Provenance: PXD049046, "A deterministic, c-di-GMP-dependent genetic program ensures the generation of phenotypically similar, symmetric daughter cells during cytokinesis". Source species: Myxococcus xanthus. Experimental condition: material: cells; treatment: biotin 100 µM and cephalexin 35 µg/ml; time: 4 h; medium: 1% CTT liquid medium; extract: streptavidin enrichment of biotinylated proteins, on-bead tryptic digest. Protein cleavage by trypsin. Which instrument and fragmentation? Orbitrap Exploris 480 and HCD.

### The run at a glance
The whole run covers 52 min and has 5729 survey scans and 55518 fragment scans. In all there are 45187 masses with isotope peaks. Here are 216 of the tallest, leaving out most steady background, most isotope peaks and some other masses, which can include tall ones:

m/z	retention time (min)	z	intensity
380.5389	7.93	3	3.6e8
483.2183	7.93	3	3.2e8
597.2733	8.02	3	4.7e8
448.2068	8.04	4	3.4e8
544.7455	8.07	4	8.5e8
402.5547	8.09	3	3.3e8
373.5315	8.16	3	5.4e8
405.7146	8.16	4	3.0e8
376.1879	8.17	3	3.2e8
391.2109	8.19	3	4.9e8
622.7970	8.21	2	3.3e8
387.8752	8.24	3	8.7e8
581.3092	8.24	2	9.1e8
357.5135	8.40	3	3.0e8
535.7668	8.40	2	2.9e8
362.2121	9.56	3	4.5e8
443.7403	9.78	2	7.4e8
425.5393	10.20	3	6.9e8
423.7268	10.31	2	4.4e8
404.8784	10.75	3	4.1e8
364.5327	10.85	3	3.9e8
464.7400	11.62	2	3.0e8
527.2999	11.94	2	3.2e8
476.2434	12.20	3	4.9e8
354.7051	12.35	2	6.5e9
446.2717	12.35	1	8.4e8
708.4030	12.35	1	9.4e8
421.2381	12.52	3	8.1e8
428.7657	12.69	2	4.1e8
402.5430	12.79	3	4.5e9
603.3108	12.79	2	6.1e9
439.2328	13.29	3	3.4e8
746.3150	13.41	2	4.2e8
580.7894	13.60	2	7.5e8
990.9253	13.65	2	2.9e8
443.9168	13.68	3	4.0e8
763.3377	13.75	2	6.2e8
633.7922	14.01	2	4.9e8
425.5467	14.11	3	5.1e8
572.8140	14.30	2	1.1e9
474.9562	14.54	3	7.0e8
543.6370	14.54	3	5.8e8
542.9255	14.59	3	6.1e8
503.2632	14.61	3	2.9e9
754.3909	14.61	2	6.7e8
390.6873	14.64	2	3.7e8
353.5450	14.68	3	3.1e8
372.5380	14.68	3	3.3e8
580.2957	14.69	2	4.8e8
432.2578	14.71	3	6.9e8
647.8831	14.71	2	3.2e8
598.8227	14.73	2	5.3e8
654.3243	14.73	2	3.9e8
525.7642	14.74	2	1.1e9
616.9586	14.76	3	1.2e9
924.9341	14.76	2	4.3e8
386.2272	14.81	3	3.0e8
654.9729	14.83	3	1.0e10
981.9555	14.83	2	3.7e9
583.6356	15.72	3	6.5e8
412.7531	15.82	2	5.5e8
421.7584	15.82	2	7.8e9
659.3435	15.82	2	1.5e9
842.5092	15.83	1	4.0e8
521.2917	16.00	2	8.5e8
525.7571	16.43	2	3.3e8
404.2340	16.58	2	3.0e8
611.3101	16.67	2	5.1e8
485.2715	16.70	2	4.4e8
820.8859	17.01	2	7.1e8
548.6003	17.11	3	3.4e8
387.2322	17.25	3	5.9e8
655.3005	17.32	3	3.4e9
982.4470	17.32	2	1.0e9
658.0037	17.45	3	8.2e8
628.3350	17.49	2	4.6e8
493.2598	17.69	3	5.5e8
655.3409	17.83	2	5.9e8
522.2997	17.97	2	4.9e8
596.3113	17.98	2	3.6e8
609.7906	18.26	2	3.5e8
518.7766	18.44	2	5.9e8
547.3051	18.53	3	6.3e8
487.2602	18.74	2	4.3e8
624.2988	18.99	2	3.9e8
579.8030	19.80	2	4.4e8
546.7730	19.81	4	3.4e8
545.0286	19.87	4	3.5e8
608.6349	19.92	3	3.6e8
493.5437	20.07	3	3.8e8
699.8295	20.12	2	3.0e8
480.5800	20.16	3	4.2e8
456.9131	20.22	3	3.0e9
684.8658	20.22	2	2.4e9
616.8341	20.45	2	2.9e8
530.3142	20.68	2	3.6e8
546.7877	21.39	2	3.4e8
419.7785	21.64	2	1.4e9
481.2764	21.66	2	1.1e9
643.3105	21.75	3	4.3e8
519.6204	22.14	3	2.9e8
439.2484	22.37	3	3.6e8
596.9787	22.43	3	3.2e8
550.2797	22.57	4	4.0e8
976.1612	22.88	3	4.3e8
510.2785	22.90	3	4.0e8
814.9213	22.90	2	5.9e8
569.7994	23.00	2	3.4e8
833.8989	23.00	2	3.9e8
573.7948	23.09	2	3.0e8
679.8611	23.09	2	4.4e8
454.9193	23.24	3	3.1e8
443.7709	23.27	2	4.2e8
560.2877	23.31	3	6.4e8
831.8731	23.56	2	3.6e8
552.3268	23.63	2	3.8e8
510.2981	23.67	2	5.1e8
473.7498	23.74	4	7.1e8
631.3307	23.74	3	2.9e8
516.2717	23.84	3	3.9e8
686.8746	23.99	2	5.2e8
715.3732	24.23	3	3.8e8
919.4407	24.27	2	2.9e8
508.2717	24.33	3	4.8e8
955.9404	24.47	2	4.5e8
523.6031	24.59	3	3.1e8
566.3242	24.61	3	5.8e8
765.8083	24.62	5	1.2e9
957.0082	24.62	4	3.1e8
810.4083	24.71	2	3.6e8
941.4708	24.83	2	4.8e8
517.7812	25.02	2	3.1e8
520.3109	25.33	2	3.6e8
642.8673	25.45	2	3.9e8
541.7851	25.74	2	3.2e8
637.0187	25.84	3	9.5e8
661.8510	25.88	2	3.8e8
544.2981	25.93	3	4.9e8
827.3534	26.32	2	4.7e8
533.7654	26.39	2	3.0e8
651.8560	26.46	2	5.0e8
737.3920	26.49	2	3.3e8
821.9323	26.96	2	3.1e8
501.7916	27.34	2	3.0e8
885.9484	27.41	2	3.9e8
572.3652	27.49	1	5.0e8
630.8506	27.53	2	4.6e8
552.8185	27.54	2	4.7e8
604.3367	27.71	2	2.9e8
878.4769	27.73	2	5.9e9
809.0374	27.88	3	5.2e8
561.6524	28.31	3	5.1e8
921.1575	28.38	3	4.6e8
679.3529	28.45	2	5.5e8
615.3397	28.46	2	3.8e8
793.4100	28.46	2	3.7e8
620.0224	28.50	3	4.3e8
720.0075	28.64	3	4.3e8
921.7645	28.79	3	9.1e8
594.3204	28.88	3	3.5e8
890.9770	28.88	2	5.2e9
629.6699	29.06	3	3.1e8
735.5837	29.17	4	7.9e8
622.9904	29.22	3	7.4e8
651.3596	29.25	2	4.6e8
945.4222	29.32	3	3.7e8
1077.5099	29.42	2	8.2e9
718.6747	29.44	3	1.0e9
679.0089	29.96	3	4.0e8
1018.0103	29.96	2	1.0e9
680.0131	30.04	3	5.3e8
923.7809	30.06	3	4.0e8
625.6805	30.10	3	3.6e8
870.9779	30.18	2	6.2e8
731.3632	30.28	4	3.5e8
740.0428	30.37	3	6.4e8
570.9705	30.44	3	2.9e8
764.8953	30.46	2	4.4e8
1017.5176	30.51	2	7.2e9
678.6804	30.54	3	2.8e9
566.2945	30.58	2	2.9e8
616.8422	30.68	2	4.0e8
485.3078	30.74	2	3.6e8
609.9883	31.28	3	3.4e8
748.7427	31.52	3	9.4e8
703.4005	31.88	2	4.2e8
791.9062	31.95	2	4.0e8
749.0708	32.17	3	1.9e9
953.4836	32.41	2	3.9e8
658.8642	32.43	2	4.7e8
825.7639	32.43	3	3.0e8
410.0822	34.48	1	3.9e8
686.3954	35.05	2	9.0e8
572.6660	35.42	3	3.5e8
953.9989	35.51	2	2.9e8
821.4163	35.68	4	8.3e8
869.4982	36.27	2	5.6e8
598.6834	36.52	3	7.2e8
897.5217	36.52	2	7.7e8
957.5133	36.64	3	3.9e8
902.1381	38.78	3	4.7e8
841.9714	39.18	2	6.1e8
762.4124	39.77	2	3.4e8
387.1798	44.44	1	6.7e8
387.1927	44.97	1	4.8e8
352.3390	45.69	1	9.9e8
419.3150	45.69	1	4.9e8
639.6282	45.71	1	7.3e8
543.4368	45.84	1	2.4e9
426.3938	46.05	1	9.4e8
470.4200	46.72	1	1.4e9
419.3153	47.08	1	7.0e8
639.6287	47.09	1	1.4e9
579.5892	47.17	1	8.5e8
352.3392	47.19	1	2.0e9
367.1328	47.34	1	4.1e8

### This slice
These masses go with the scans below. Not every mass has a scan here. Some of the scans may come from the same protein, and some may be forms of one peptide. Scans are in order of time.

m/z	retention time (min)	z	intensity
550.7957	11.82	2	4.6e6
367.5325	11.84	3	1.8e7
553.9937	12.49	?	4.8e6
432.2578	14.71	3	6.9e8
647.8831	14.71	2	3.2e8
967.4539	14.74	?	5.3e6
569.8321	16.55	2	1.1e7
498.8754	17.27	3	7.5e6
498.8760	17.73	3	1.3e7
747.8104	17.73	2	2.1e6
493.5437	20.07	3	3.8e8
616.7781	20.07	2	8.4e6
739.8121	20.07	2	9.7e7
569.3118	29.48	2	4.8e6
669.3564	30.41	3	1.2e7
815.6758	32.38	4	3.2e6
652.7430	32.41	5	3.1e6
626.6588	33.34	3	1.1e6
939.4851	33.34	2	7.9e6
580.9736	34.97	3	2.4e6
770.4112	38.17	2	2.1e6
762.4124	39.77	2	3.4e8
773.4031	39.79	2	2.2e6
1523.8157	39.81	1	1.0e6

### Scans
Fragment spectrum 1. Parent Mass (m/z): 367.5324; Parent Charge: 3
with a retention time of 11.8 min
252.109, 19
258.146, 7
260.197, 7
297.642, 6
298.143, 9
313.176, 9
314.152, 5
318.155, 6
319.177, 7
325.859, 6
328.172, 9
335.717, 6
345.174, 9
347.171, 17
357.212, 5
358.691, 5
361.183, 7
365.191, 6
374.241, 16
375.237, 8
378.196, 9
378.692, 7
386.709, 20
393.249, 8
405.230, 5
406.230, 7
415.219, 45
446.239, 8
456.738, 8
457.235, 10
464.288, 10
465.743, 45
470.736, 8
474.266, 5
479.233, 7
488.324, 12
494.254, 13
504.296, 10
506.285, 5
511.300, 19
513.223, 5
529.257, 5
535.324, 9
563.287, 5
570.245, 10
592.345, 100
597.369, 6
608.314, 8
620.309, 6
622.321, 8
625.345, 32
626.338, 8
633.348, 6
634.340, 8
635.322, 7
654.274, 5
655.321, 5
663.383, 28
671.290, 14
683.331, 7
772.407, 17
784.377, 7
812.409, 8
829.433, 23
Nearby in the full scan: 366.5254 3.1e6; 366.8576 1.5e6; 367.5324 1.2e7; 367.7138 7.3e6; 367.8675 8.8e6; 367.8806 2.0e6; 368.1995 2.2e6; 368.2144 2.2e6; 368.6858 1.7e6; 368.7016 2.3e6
Proposed sequence: AVTGFNHNIK
Est. probability: 0.99
Peak annotations:
260.197  y2 +IK
374.241  y3 +N
511.300  y4 +H
625.345  y5 +N
313.176  y5^2
772.407  y6 +F
386.709  y6^2
829.433  y7 +G
415.219  y7^2
465.743  y8^2 +T
357.212  y3-NH3
608.314  y5-NH3
378.196  y6-NH3^2
812.409  y7-NH3
456.738  y8-H2O^2
457.235  y8-NH3^2
258.146  int VTG
365.191  int HNI
479.233  int NHNI
513.223  int FNHN
Further peaks fit a co-eluting peptide: AAGAAFVK/2 at m/z 367.71, with y3 393.249, y4 464.288, y5 535.324, y6 592.345, y7 663.383

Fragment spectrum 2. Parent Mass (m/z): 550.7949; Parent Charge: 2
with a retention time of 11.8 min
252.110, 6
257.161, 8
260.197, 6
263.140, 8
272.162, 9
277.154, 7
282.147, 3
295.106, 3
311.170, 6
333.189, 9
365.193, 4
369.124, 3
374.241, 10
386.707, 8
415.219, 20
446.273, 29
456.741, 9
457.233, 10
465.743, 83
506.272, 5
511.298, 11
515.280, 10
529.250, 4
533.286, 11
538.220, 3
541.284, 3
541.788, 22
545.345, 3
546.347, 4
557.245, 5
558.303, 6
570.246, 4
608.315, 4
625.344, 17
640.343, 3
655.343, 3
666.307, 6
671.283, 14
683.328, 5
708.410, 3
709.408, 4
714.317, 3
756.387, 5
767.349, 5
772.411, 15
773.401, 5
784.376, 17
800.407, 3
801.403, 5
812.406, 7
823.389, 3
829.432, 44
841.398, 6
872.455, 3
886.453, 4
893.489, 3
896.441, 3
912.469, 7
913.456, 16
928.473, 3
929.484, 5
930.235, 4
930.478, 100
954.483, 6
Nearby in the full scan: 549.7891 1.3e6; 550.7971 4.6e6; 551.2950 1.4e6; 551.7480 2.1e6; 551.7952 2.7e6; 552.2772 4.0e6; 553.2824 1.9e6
Same neutral mass as scan 1, at another charge and at about the same time. Shared peaks include that scan's y3, y4, y5, y6, y6^2, y7, y7^2 and y8^2.
Proposed sequence: AVTGFNHNIK
Est. probability: 0.99
Peak annotations:
260.197  y2 +IK
374.241  y3 +N
511.298  y4 +H
625.344  y5 +N
772.411  y6 +F
386.707  y6^2
829.432  y7 +G
415.219  y7^2
930.478  y8 +T
465.743  y8^2
515.280  y9^2 +V
272.162  b3 +AVT
841.398  b8
954.483  b9 +I
608.315  y5-NH3
812.406  y7-NH3
912.469  y8-H2O
913.456  y8-NH3
456.741  y8-H2O^2
457.233  y8-NH3^2
506.272  y9-H2O^2
311.170  b4-H2O
823.389  b8-H2O
541.788  precursor-H2O^2
252.110  int NH
365.193  int HNI

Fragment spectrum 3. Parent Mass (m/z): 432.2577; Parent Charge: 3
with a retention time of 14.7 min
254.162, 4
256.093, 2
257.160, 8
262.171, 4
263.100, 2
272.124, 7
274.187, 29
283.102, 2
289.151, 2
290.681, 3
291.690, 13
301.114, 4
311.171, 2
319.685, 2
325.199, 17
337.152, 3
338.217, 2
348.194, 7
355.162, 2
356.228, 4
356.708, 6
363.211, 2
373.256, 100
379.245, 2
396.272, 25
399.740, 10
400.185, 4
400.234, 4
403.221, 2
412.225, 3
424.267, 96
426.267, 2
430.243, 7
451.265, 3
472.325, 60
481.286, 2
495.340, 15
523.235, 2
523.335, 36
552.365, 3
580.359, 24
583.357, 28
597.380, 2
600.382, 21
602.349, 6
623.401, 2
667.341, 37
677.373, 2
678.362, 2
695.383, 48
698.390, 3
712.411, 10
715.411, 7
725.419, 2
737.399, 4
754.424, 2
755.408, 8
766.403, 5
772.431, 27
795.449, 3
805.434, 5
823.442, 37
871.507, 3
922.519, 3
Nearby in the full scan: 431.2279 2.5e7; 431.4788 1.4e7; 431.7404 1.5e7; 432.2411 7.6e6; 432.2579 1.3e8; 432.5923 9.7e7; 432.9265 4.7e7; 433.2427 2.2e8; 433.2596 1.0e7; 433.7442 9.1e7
Proposed sequence: RPAVVGDQVVVR
Est. probability: 0.99
Peak annotations:
274.187  y2 +VR
373.256  y3 +V
472.325  y4 +V
600.382  y5 +Q
715.411  y6 +D
772.431  y7 +G
871.507  y8 +V
254.162  b2 +RP
325.199  b3 +A
424.267  b4 +V
523.335  b5 +V
262.171  b5^2
580.359  b6 +G
290.681  b6^2
695.383  b7 +D
348.194  b7^2
823.442  b8 +Q
412.225  b8^2
922.519  b9 +V
257.160  y2-NH3
356.228  y3-NH3
583.357  y5-NH3
698.390  y6-NH3
754.424  y7-H2O
755.408  y7-NH3
677.373  b7-H2O
678.362  b7-NH3
805.434  b8-H2O
403.221  b8-H2O^2
396.272  a4
495.340  a5
552.365  a6
795.449  a8
272.124  int VGD
301.114  int GDQ
400.185  int VGDQ

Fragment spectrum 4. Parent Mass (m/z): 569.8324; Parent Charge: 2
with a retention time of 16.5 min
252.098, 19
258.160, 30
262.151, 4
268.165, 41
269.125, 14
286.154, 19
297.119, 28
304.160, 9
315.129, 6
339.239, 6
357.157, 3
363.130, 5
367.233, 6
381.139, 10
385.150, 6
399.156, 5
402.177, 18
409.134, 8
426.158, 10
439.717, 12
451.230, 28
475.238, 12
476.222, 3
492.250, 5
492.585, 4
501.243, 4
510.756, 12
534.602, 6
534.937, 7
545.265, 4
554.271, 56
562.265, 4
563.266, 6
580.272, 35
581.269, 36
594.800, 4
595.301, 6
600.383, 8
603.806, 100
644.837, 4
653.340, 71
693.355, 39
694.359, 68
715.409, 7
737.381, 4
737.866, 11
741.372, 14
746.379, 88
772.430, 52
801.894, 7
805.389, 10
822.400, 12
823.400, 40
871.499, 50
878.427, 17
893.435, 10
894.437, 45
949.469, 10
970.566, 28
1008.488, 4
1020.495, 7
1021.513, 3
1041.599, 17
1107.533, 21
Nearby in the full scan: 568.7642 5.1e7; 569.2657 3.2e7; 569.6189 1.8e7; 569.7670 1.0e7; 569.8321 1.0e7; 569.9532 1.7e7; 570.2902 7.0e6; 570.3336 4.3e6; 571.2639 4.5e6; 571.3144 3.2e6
Against scan 3, the neutral mass is about 156.10 Da lighter. The peaks in common include scan 3's y5, y6, y7 and y8. Shifted by that mass: that scan's b4 to 268.165 (b3 here), b5 to 367.233 (b4 here).
Proposed sequence: PAVVGDQVVVR
Est. probability: 0.99
Peak annotations:
600.383  y5
715.409  y6 +D
772.430  y7 +G
871.499  y8 +V
970.566  y9 +V
1041.599  y10 +A
268.165  b3 +PAV
367.233  b4 +V
339.239  a4

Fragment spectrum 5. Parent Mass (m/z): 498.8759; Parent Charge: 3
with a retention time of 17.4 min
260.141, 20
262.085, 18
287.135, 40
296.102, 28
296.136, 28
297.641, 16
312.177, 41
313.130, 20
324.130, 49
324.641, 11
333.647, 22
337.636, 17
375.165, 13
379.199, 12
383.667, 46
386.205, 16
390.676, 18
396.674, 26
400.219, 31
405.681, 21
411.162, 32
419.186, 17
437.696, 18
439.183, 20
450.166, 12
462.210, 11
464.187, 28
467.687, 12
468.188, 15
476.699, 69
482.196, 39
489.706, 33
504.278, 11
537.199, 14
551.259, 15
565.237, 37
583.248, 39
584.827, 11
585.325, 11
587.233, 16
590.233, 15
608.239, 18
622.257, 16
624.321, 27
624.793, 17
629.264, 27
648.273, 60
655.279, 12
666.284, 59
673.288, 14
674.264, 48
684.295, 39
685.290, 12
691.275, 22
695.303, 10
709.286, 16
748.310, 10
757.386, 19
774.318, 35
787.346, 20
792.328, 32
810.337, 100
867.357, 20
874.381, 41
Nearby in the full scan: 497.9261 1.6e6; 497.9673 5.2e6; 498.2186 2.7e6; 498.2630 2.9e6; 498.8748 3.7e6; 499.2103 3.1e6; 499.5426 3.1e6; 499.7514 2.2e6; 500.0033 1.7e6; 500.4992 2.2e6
Proposed sequence: DMM(+15.99)NLSLSC(+57.02)DHR
Est. probability: 0.70
Not ruled out: DM(+15.99)MNLSLSC(+57.02)DHR (0.15)
The doubt is over which residue is modified.
Peak annotations for the first candidate:
312.177  y2 +HR
587.233  y4 +C(+57.02)D
674.264  y5 +S
337.636  y5^2
787.346  y6 +L
874.381  y7 +S
437.696  y7^2
551.259  y9^2 +NL

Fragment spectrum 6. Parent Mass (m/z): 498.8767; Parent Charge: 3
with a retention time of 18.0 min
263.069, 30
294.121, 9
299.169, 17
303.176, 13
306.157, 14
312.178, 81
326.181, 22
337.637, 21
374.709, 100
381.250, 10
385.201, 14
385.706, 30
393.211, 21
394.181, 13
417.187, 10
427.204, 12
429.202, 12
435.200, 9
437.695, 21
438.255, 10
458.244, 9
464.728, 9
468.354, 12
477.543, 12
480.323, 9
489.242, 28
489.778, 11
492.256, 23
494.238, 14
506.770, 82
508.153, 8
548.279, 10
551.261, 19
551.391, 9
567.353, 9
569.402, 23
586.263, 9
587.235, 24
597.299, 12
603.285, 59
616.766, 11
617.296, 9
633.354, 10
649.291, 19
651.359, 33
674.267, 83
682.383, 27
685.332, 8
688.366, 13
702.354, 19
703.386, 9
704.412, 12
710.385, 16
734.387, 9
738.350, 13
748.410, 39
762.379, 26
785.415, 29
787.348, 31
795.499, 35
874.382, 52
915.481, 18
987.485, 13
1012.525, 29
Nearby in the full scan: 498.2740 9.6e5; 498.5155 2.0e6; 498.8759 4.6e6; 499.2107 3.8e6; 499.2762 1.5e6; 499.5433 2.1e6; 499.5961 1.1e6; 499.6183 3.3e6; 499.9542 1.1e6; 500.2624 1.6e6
Proposed sequence: DM(+15.99)MNLSLSC(+57.02)DHR
Est. probability: 0.85
Not ruled out: DMM(+15.99)NLSLSC(+57.02)DHR (0.15)
The doubt is over which residue is modified.
Peak annotations for the first candidate:
312.178  y2 +HR
427.204  y3 +D
587.235  y4 +C(+57.02)
294.121  y4^2
674.267  y5 +S
337.637  y5^2
787.348  y6 +L
394.181  y6^2
874.382  y7 +S
437.695  y7^2
494.238  y8^2 +L
551.261  y9^2 +N
263.069  b2 +DM(+15.99)
508.153  b4 +MN
477.543  precursor-CH4SO^3
Further peaks fit a co-eluting peptide: VRDEPIPAEELAR/3 at m/z 498.93, with b5 597.299, y6 688.366, b6 710.385, y7 785.415

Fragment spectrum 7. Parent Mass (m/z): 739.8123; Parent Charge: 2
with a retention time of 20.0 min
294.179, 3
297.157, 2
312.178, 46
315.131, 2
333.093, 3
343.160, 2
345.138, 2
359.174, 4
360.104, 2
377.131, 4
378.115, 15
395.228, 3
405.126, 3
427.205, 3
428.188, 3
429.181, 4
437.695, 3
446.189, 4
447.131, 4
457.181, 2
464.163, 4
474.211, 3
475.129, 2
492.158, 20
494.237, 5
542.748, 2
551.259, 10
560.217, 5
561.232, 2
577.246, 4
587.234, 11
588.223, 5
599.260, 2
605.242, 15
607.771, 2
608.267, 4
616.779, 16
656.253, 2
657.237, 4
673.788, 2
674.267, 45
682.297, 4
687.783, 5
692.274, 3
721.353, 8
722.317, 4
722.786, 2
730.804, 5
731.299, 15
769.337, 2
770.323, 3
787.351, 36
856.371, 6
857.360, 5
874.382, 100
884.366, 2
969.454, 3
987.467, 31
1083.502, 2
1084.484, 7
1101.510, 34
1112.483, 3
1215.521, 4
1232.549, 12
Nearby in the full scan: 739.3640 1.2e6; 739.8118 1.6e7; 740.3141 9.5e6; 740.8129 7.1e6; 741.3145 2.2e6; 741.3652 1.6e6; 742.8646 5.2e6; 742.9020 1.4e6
Against scan 6, this peptide measures about 16.00 Da lighter. The peaks in common include that scan's y3, y4, y5, y6, y7, y7^2, y8^2 and y9^2. Moved by the same mass: that scan's b4 to 492.158.
Proposed sequence: DMMNLSLSC(+57.02)DHR
Est. probability: 0.99
Peak annotations:
312.178  y2 +HR
427.205  y3 +D
587.234  y4 +C(+57.02)
674.267  y5 +S
787.351  y6 +L
874.382  y7 +S
437.695  y7^2
987.467  y8 +L
494.237  y8^2
1101.510  y9 +N
551.259  y9^2
1232.549  y10 +M
616.779  y10^2
682.297  y11^2 +M
378.115  b3 +DMM
492.158  b4 +N
605.242  b5 +L
692.274  b6 +S
656.253  y5-H2O
657.237  y5-NH3
769.337  y6-H2O
770.323  y6-NH3
856.371  y7-H2O
857.360  y7-NH3
429.181  y7-NH3^2
969.454  y8-H2O
1083.502  y9-H2O
1084.484  y9-NH3
542.748  y9-NH3^2
1215.521  y10-NH3
607.771  y10-H2O^2
608.267  y10-NH3^2
673.788  y11-NH3^2
360.104  b3-H2O
475.129  b4-NH3
464.163  a4
577.246  a5
730.804  precursor-H2O^2
731.299  precursor-NH3^2
359.174  int MNL
377.131  int MMN

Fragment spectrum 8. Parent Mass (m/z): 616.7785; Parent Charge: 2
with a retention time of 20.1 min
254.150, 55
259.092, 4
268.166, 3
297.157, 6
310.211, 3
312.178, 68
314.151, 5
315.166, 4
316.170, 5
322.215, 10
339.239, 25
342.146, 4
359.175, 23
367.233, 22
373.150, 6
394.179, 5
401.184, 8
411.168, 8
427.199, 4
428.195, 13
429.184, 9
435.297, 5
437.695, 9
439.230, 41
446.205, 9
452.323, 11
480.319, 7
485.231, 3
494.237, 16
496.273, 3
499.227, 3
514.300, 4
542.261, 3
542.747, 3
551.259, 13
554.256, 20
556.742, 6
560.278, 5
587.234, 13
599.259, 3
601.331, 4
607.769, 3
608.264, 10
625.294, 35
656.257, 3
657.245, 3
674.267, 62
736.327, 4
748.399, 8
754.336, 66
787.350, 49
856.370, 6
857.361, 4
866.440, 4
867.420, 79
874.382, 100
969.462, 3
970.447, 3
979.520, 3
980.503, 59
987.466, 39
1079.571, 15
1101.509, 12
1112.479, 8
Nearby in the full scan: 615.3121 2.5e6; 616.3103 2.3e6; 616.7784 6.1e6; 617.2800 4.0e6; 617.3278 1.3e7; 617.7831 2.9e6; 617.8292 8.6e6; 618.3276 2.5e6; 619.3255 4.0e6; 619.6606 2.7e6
Compared with scan 7, the neutral mass is about 246.07 Da lighter. The two peak together, so the shorter may have broken off the longer in the ion source. The peaks in common include scan 7's y5, y6, y7, y7^2, y8, y8^2, y9 and y9^2. Moved by the same mass: scan 7's b5 to 359.175 (b3 here), b6 to 446.205 (b4 here).
Proposed sequence: MNLSLSC(+57.02)DHR
Est. probability: 0.99
Peak annotations:
312.178  y2 +HR
427.199  y3 +D
587.234  y4 +C(+57.02)
674.267  y5 +S
787.350  y6 +L
394.179  y6^2
874.382  y7 +S
437.695  y7^2
987.466  y8 +L
494.237  y8^2
1101.509  y9 +N
551.259  y9^2
359.175  b3 +MNL
446.205  b4 +S
656.257  y5-H2O
657.245  y5-NH3
856.370  y7-H2O
857.361  y7-NH3
969.462  y8-H2O
970.447  y8-NH3
485.231  y8-H2O^2
542.747  y9-NH3^2
342.146  b3-NH3
428.195  b4-H2O
429.184  b4-NH3
542.261  b5-NH3
607.769  precursor-H2O^2
608.264  precursor-NH3^2
297.157  int NLS-H2O
315.166  int NLS

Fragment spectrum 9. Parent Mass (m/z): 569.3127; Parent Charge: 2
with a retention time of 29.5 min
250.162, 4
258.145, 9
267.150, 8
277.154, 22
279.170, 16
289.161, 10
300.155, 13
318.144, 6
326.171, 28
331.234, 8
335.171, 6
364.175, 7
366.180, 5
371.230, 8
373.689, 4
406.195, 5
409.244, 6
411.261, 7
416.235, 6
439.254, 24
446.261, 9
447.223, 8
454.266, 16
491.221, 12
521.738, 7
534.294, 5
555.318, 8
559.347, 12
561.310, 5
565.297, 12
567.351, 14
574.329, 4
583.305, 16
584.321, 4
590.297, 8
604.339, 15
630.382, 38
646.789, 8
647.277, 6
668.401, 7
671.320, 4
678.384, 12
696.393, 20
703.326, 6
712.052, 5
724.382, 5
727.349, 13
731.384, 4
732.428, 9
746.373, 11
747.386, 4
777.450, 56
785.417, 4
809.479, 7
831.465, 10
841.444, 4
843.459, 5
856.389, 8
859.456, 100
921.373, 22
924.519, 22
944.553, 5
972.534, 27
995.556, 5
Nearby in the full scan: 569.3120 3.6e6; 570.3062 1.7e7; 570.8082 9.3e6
Proposed sequence: YLEKPDLLF
Est. probability: 0.99
Peak annotations:
279.170  y2 +LF
604.339  y5 +PDL
732.428  y6 +K
277.154  b2 +YL
406.195  b3 +E
534.294  b4 +K
746.373  b6 +PD
373.689  b6^2
859.456  b7 +L
972.534  b8 +L
843.459  y7-H2O
841.444  b7-H2O
831.465  a7
326.171  int PDL
371.230  int LEK
439.254  int PDLL
454.266  int KPDL

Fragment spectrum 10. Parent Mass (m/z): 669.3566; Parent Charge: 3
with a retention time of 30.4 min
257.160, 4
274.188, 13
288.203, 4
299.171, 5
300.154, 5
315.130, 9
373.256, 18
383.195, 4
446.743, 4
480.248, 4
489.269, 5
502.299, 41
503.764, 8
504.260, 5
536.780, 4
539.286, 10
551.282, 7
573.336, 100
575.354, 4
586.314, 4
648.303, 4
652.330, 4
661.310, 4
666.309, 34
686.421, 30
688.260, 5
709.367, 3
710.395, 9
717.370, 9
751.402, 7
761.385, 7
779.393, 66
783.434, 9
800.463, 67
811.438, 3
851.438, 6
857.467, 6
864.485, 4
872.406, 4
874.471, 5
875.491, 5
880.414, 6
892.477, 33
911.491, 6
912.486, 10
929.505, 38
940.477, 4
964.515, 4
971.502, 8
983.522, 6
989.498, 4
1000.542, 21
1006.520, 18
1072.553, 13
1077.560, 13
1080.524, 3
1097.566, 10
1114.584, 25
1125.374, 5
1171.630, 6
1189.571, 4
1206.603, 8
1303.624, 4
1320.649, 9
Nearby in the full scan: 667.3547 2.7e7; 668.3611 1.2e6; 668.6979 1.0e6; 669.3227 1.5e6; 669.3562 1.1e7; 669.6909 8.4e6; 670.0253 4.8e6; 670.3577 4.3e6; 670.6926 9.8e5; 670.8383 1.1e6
Proposed sequence: KTSYADILNAENLAEVVR
Est. probability: 0.99
Peak annotations:
274.188  y2 +VR
373.256  y3 +V
502.299  y4 +E
573.336  y5 +A
686.421  y6 +L
800.463  y7 +N
929.505  y8 +E
1000.542  y9 +A
1114.584  y10 +N
480.248  b4
551.282  b5 +A
666.309  b6 +D
779.393  b7 +I
892.477  b8 +L
446.743  b8^2
1006.520  b9 +N
503.764  b9^2
1077.560  b10 +A
539.286  b10^2
1206.603  b11 +E
1320.649  b12 +N
717.370  b13^2 +L
257.160  y2-NH3
783.434  y7-NH3
911.491  y8-H2O
912.486  y8-NH3
983.522  y9-NH3
1097.566  y10-NH3
299.171  b3-H2O
300.154  b3-NH3
648.303  b6-H2O
761.385  b7-H2O
874.471  b8-H2O
989.498  b9-NH3
1189.571  b11-NH3
1303.624  b12-NH3
751.402  a7
864.485  a8
315.130  int NAE

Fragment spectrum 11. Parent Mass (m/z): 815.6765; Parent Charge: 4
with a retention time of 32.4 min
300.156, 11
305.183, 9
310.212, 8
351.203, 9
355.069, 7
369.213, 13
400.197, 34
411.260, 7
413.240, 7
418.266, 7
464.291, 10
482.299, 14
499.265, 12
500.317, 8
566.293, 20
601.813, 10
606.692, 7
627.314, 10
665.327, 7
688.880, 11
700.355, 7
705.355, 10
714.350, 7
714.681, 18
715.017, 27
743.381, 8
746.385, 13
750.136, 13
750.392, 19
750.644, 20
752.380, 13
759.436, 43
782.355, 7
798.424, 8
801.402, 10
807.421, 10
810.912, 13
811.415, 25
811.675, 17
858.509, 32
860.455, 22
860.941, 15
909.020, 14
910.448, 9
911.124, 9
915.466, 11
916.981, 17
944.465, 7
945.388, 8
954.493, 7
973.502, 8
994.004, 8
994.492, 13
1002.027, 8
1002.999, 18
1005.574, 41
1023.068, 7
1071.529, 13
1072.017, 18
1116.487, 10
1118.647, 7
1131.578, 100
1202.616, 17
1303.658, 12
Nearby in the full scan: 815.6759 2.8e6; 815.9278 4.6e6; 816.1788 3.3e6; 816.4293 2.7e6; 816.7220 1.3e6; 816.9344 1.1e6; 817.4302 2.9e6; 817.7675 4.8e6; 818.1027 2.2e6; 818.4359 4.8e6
Proposed sequence: VYHVQTEDSGVNNPHIITHLFVGGNILASK
Est. probability: 0.90
Peak annotations:
305.183  y3 +ASK
418.266  y4 +L
759.436  y8
858.509  y9 +V
1005.574  y10 +F
1118.647  y11 +L
909.020  y17^2
1023.068  y19^2 +NN
400.197  b3 +VYH
499.265  b4 +V
627.314  b5 +Q
1116.487  b10
1002.999  b18^2
1071.529  b19^2 +H
714.681  b19^3
752.380  b20^3 +L
801.402  b21^3 +F
910.448  b25^3
994.004  b18-H2O^2
994.492  b18-NH3^2
811.415  precursor-NH3^4
715.017  b19^3 M+1
Further peaks fit a co-eluting peptide: LTLTAPFNDLAAVER/2 at m/z 815.94, with b9 973.502, y10 1131.578, y11 1202.616, y12 1303.658

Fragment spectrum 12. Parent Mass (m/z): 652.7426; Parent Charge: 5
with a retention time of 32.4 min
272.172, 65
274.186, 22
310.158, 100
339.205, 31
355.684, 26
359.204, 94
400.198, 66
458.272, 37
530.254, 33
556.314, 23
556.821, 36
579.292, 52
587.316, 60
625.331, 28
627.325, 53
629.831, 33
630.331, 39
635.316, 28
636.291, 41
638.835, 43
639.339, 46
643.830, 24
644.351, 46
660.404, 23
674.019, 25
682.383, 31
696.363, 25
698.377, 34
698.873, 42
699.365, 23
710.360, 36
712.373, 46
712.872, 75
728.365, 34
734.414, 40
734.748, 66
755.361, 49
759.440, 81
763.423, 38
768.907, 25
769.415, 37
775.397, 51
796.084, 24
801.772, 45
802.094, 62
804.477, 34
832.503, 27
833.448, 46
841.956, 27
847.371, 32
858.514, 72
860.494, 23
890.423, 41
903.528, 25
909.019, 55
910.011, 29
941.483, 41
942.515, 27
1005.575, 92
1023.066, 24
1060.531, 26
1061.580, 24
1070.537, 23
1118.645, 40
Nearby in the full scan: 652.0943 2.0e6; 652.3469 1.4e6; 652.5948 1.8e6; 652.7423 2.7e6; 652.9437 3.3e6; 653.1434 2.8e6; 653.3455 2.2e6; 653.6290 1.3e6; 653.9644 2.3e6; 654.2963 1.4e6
Same neutral mass as scan 11, in a different charge state and at about the same time. The peaks in common include that scan's b3, b5, y8, y9, y10, y11, y17^2 and y19^2.
Proposed sequence: VYHVQTEDSGVNNPHIITHLFVGGNILASK
Est. probability: 0.90
Peak annotations:
759.440  y8
858.514  y9 +V
1005.575  y10 +F
1118.645  y11 +L
860.494  y16^2
909.019  y17^2 +P
1023.066  y19^2 +NN
682.383  y19^3
734.414  y21^3 +GV
763.423  y22^3 +S
801.772  y23^3 +D
400.198  b3 +VYH
627.325  b5 +VQ
728.365  b6 +T
635.316  b17^3
710.360  b6-H2O
355.684  b6-H2O^2
734.748  y21^3 M+1

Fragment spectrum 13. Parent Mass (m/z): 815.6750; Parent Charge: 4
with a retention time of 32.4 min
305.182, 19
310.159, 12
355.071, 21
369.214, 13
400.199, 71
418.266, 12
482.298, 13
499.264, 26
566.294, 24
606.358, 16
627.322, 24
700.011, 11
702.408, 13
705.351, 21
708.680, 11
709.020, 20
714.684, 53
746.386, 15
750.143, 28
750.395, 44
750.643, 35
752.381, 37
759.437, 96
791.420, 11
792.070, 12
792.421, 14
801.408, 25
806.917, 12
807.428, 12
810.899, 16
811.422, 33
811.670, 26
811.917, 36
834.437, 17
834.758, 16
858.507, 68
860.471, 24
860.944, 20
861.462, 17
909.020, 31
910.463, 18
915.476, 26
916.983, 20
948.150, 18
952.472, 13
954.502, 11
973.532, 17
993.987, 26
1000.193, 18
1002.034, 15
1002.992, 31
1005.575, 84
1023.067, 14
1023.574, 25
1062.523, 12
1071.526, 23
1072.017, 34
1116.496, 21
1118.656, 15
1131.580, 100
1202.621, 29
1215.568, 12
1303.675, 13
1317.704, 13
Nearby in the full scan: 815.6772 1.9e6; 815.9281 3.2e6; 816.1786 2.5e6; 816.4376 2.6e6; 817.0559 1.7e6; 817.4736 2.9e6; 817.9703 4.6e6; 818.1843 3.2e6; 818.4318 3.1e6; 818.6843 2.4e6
Same neutral mass as scan 12, in a different charge state and at about the same time. Recurring here: that scan's b3, b5, y8, y9, y10, y11, y17^2 and y19^2.
Proposed sequence: VYHVQTEDSGVNNPHIITHLFVGGNILASK
Est. probability: 0.99
Peak annotations:
305.182  y3 +ASK
418.266  y4 +L
702.408  y7 +GNI
759.437  y8 +G
858.507  y9 +V
1005.575  y10 +F
1118.656  y11 +L
909.020  y17^2
606.358  y17^3
1023.067  y19^2 +NN
750.143  y28^4
400.199  b3 +VYH
499.264  b4 +V
627.322  b5 +Q
1116.496  b10
1215.568  b11 +V
952.472  b17^2
1002.992  b18^2 +T
1071.526  b19^2 +H
714.684  b19^3
752.381  b20^3 +L
801.408  b21^3 +F
910.463  b25^3
948.150  b26^3 +I
993.987  b18-H2O^2
1062.523  b19-H2O^2
811.422  precursor-NH3^4
750.395  y28^4 M+1
750.643  y28^4 M+2
811.670  precursor-NH3^4 M+1
811.917  precursor-NH3^4 M+2
1023.574  y19^2 M+1

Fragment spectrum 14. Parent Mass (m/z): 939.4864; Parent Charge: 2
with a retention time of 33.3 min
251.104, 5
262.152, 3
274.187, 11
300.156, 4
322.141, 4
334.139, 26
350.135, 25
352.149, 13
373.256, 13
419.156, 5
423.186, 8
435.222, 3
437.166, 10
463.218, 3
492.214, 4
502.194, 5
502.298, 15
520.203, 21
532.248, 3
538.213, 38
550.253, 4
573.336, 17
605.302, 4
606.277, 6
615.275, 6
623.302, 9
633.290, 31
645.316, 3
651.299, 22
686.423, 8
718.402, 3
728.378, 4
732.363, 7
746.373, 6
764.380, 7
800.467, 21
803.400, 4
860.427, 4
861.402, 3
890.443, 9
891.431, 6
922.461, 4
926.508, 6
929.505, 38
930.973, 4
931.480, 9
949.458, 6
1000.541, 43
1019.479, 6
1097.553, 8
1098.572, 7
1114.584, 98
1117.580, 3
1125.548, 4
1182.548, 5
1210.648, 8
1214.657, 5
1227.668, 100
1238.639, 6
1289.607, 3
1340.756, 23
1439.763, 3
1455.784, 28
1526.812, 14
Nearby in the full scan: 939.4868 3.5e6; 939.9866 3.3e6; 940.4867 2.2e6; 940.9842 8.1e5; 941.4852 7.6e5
Compared with scan 10, the neutral mass is about 128.09 Da lighter. Recurring here: scan 10's y3, y4, y5, y6, y7, y8, y9 and y10. Shifted by that mass: that scan's b4 to 352.149 (b3 here), b5 to 423.186 (b4 here), b6 to 538.213 (b5 here), b7 to 651.299 (b6 here), b8 to 764.380 (b7 here).
Proposed sequence: TSYADILNAENLAEVVR
Est. probability: 0.99
Peak annotations:
274.187  y2 +VR
373.256  y3 +V
502.298  y4 +E
573.336  y5 +A
686.423  y6 +L
800.467  y7 +N
929.505  y8 +E
1000.541  y9 +A
1114.584  y10 +N
1227.668  y11 +L
1340.756  y12 +I
1455.784  y13 +D
1526.812  y14 +A
352.149  b3 +TSY
423.186  b4 +A
538.213  b5 +D
651.299  b6 +I
764.380  b7 +L
949.458  b9 +NA
1097.553  y10-NH3
1210.648  y11-NH3
334.139  b3-H2O
520.203  b5-H2O
633.290  b6-H2O
746.373  b7-H2O
861.402  b8-NH3
623.302  a6
930.973  precursor-NH3^2
251.104  int SY
300.156  int ADI
322.141  int SYA
350.135  int YAD
437.166  int SYAD
463.218  int YADI
931.480  precursor-NH3^2 M+1

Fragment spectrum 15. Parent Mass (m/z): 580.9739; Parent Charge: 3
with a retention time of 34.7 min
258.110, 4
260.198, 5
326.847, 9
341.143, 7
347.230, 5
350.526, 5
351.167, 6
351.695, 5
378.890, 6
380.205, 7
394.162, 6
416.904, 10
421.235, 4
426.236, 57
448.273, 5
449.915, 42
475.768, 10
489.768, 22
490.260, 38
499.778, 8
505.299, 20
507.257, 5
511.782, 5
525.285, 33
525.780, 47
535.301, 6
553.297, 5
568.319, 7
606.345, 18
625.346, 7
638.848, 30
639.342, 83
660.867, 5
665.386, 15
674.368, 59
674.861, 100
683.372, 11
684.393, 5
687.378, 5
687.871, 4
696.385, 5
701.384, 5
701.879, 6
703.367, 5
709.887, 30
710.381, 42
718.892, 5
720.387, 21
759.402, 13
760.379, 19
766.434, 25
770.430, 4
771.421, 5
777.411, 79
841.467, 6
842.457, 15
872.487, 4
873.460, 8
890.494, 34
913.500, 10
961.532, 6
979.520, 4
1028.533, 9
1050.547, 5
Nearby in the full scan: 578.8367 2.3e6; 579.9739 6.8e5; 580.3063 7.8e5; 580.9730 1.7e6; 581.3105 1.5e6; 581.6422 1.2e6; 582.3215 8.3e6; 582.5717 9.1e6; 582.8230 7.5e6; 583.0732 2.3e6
Proposed sequence: VIDGSVAADFTYEIIK
Est. probability: 0.90
Peak annotations:
260.198  y2 +IK
665.386  y5 +YEI
766.434  y6 +T
913.500  y7 +F
1028.533  y8 +D
553.297  b6-H2O

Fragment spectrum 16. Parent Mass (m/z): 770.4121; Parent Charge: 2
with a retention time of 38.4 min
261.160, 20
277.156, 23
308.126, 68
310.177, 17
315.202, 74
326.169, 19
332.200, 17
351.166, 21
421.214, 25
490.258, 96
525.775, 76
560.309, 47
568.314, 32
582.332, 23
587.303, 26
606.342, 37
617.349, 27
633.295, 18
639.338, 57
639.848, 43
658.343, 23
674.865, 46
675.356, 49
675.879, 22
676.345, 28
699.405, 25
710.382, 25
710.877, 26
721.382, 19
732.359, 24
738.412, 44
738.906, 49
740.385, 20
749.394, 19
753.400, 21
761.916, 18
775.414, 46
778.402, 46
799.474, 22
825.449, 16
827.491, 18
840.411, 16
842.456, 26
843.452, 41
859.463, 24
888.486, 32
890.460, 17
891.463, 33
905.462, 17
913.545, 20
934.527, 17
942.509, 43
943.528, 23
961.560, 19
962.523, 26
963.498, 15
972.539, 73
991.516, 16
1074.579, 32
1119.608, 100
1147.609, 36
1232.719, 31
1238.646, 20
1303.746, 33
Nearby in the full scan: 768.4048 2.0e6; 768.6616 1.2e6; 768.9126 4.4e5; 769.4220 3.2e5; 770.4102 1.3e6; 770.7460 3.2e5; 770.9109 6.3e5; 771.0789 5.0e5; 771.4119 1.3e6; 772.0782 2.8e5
Relative to scan 9, the neutral mass is about 402.20 Da heavier. Recurring here: scan 9's b2, b7 and b8.
Proposed sequence: YLEKPDLLFLAM(+15.99)A
Est. probability: 0.99
Peak annotations:
308.126  y3 +AM(+15.99)A
421.214  y4 +L
277.156  b2 +YL
859.463  b7
972.539  b8 +L
1119.608  b9 +F
560.309  b9^2
1303.746  b11 +LA
891.463  y8-H2O
738.412  precursor-CH4SO^2
332.200  int FLA
699.405  int PDLLFL

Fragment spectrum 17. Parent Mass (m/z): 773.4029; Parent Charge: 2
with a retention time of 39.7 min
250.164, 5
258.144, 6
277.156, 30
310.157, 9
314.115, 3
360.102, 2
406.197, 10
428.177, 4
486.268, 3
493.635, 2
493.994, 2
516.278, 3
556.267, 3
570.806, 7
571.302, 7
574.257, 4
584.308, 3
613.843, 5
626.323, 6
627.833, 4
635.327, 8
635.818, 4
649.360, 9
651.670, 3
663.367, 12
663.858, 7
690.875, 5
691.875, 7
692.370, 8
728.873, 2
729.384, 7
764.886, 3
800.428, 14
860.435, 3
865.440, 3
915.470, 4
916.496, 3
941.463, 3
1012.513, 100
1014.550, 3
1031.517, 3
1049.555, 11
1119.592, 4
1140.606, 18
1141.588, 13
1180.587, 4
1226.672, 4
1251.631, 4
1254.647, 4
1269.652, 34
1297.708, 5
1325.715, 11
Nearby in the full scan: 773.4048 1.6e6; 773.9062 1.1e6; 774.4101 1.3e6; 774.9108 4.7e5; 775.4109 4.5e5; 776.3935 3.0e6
Proposed sequence: no reliable match

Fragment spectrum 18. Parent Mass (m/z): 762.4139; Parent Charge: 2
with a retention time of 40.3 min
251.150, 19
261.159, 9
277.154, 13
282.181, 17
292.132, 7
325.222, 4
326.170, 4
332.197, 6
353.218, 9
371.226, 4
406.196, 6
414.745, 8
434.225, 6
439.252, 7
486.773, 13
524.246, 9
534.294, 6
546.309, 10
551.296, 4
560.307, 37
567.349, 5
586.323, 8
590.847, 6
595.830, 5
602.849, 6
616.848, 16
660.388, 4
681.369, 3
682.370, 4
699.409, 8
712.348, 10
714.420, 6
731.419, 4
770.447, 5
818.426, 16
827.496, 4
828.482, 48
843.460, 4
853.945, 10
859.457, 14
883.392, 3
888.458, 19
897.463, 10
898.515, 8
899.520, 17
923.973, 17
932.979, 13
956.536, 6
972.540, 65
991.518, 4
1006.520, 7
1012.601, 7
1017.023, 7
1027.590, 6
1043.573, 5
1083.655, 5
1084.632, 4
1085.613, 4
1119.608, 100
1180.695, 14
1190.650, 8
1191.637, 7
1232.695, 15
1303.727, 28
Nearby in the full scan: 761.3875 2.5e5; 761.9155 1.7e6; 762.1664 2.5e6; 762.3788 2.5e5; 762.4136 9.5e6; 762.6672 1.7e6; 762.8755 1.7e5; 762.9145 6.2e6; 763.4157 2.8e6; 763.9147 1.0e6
Against scan 16, this peptide measures about 16.00 Da lighter. Shared peaks include scan 16's b2, b7, b8, b9, b9^2 and b11. Shifted by that mass: scan 16's y3 to 292.132.
Proposed sequence: YLEKPDLLFLAMA
Est. probability: 0.99
Peak annotations:
292.132  y3 +AMA
277.154  b2 +YL
406.196  b3 +E
534.294  b4 +K
859.457  b7 +PDL
972.540  b8 +L
486.773  b8^2
1119.608  b9 +F
560.307  b9^2
1232.695  b10 +L
616.848  b10^2
1303.727  b11 +A
551.296  b9-H2O^2
261.159  int LF
326.170  int PDL
332.197  int FLA
353.218  int LEK-H2O
371.226  int LEK
439.252  int PDLL
586.323  int PDLLF
699.409  int PDLLFL

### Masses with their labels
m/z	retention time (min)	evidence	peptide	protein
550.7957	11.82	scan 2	AVTGFNHNIK	Nickel-dependent hydrogenase large subunit (A0A4Y6DNH4)
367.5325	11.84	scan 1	AVTGFNHNIK	Nickel-dependent hydrogenase large subunit (A0A4Y6DNH4)
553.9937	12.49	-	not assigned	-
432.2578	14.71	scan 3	RPAVVGDQVVVR	Dihydrolipoamide acetyltransferase component of pyruvate dehydrogenase complex (Q9X6X2)
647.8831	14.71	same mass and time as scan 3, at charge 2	RPAVVGDQVVVR	Dihydrolipoamide acetyltransferase component of pyruvate dehydrogenase complex (Q9X6X2)
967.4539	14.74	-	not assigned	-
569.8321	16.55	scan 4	PAVVGDQVVVR	Dihydrolipoamide acetyltransferase component of pyruvate dehydrogenase complex (Q9X6X2)
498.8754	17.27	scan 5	DMM(+15.99)NLSLSC(+57.02)DHR (site uncertain)	Dihydrolipoamide acetyltransferase component of pyruvate dehydrogenase complex (Q9X6X2)
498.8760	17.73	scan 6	DM(+15.99)MNLSLSC(+57.02)DHR (site uncertain)	Dihydrolipoamide acetyltransferase component of pyruvate dehydrogenase complex (Q9X6X2)
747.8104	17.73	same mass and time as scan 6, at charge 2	DM(+15.99)MNLSLSC(+57.02)DHR (site uncertain)	Dihydrolipoamide acetyltransferase component of pyruvate dehydrogenase complex (Q9X6X2)
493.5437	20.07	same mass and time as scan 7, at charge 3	DMMNLSLSC(+57.02)DHR	Dihydrolipoamide acetyltransferase component of pyruvate dehydrogenase complex (Q9X6X2)
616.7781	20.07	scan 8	MNLSLSC(+57.02)DHR	Dihydrolipoamide acetyltransferase component of pyruvate dehydrogenase complex (Q9X6X2)
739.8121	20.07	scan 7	DMMNLSLSC(+57.02)DHR	Dihydrolipoamide acetyltransferase component of pyruvate dehydrogenase complex (Q9X6X2)
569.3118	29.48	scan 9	YLEKPDLLF	Dihydrolipoamide acetyltransferase component of pyruvate dehydrogenase complex (Q9X6X2)
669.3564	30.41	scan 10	KTSYADILNAENLAEVVR	Nickel-dependent hydrogenase large subunit (A0A4Y6DNH4)
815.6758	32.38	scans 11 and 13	VYHVQTEDSGVNNPHIITHLFVGGNILASK	Nickel-dependent hydrogenase large subunit (A0A4Y6DNH4)
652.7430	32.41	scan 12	VYHVQTEDSGVNNPHIITHLFVGGNILASK	Nickel-dependent hydrogenase large subunit (A0A4Y6DNH4)
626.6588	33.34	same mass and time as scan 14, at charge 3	TSYADILNAENLAEVVR	Nickel-dependent hydrogenase large subunit (A0A4Y6DNH4)
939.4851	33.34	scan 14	TSYADILNAENLAEVVR	Nickel-dependent hydrogenase large subunit (A0A4Y6DNH4)
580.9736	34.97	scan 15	VIDGSVAADFTYEIIK	Dihydrolipoamide acetyltransferase component of pyruvate dehydrogenase complex (Q9X6X2)
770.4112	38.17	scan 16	YLEKPDLLFLAM(+15.99)A	Dihydrolipoamide acetyltransferase component of pyruvate dehydrogenase complex (Q9X6X2)
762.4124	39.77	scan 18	YLEKPDLLFLAMA	Dihydrolipoamide acetyltransferase component of pyruvate dehydrogenase complex (Q9X6X2)
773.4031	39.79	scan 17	not assigned	-
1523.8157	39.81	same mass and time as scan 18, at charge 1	YLEKPDLLFLAMA	Dihydrolipoamide acetyltransferase component of pyruvate dehydrogenase complex (Q9X6X2)

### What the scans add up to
- Scans 1, 2, 10, 11, 12, 13 and 14: 4 peptides of Nickel-dependent hydrogenase large subunit (BHS09_28770, A0A4Y6DNH4). These scans cover residues 8-17 and 22-69 of its 188 residues.
- Scans 3, 4, 5, 6, 7, 8, 9, 15, 16 and 18: 7 peptides of Dihydrolipoamide acetyltransferase component of pyruvate dehydrogenase complex (Q9X6X2). These scans cover residues 364-416 of its 416 residues.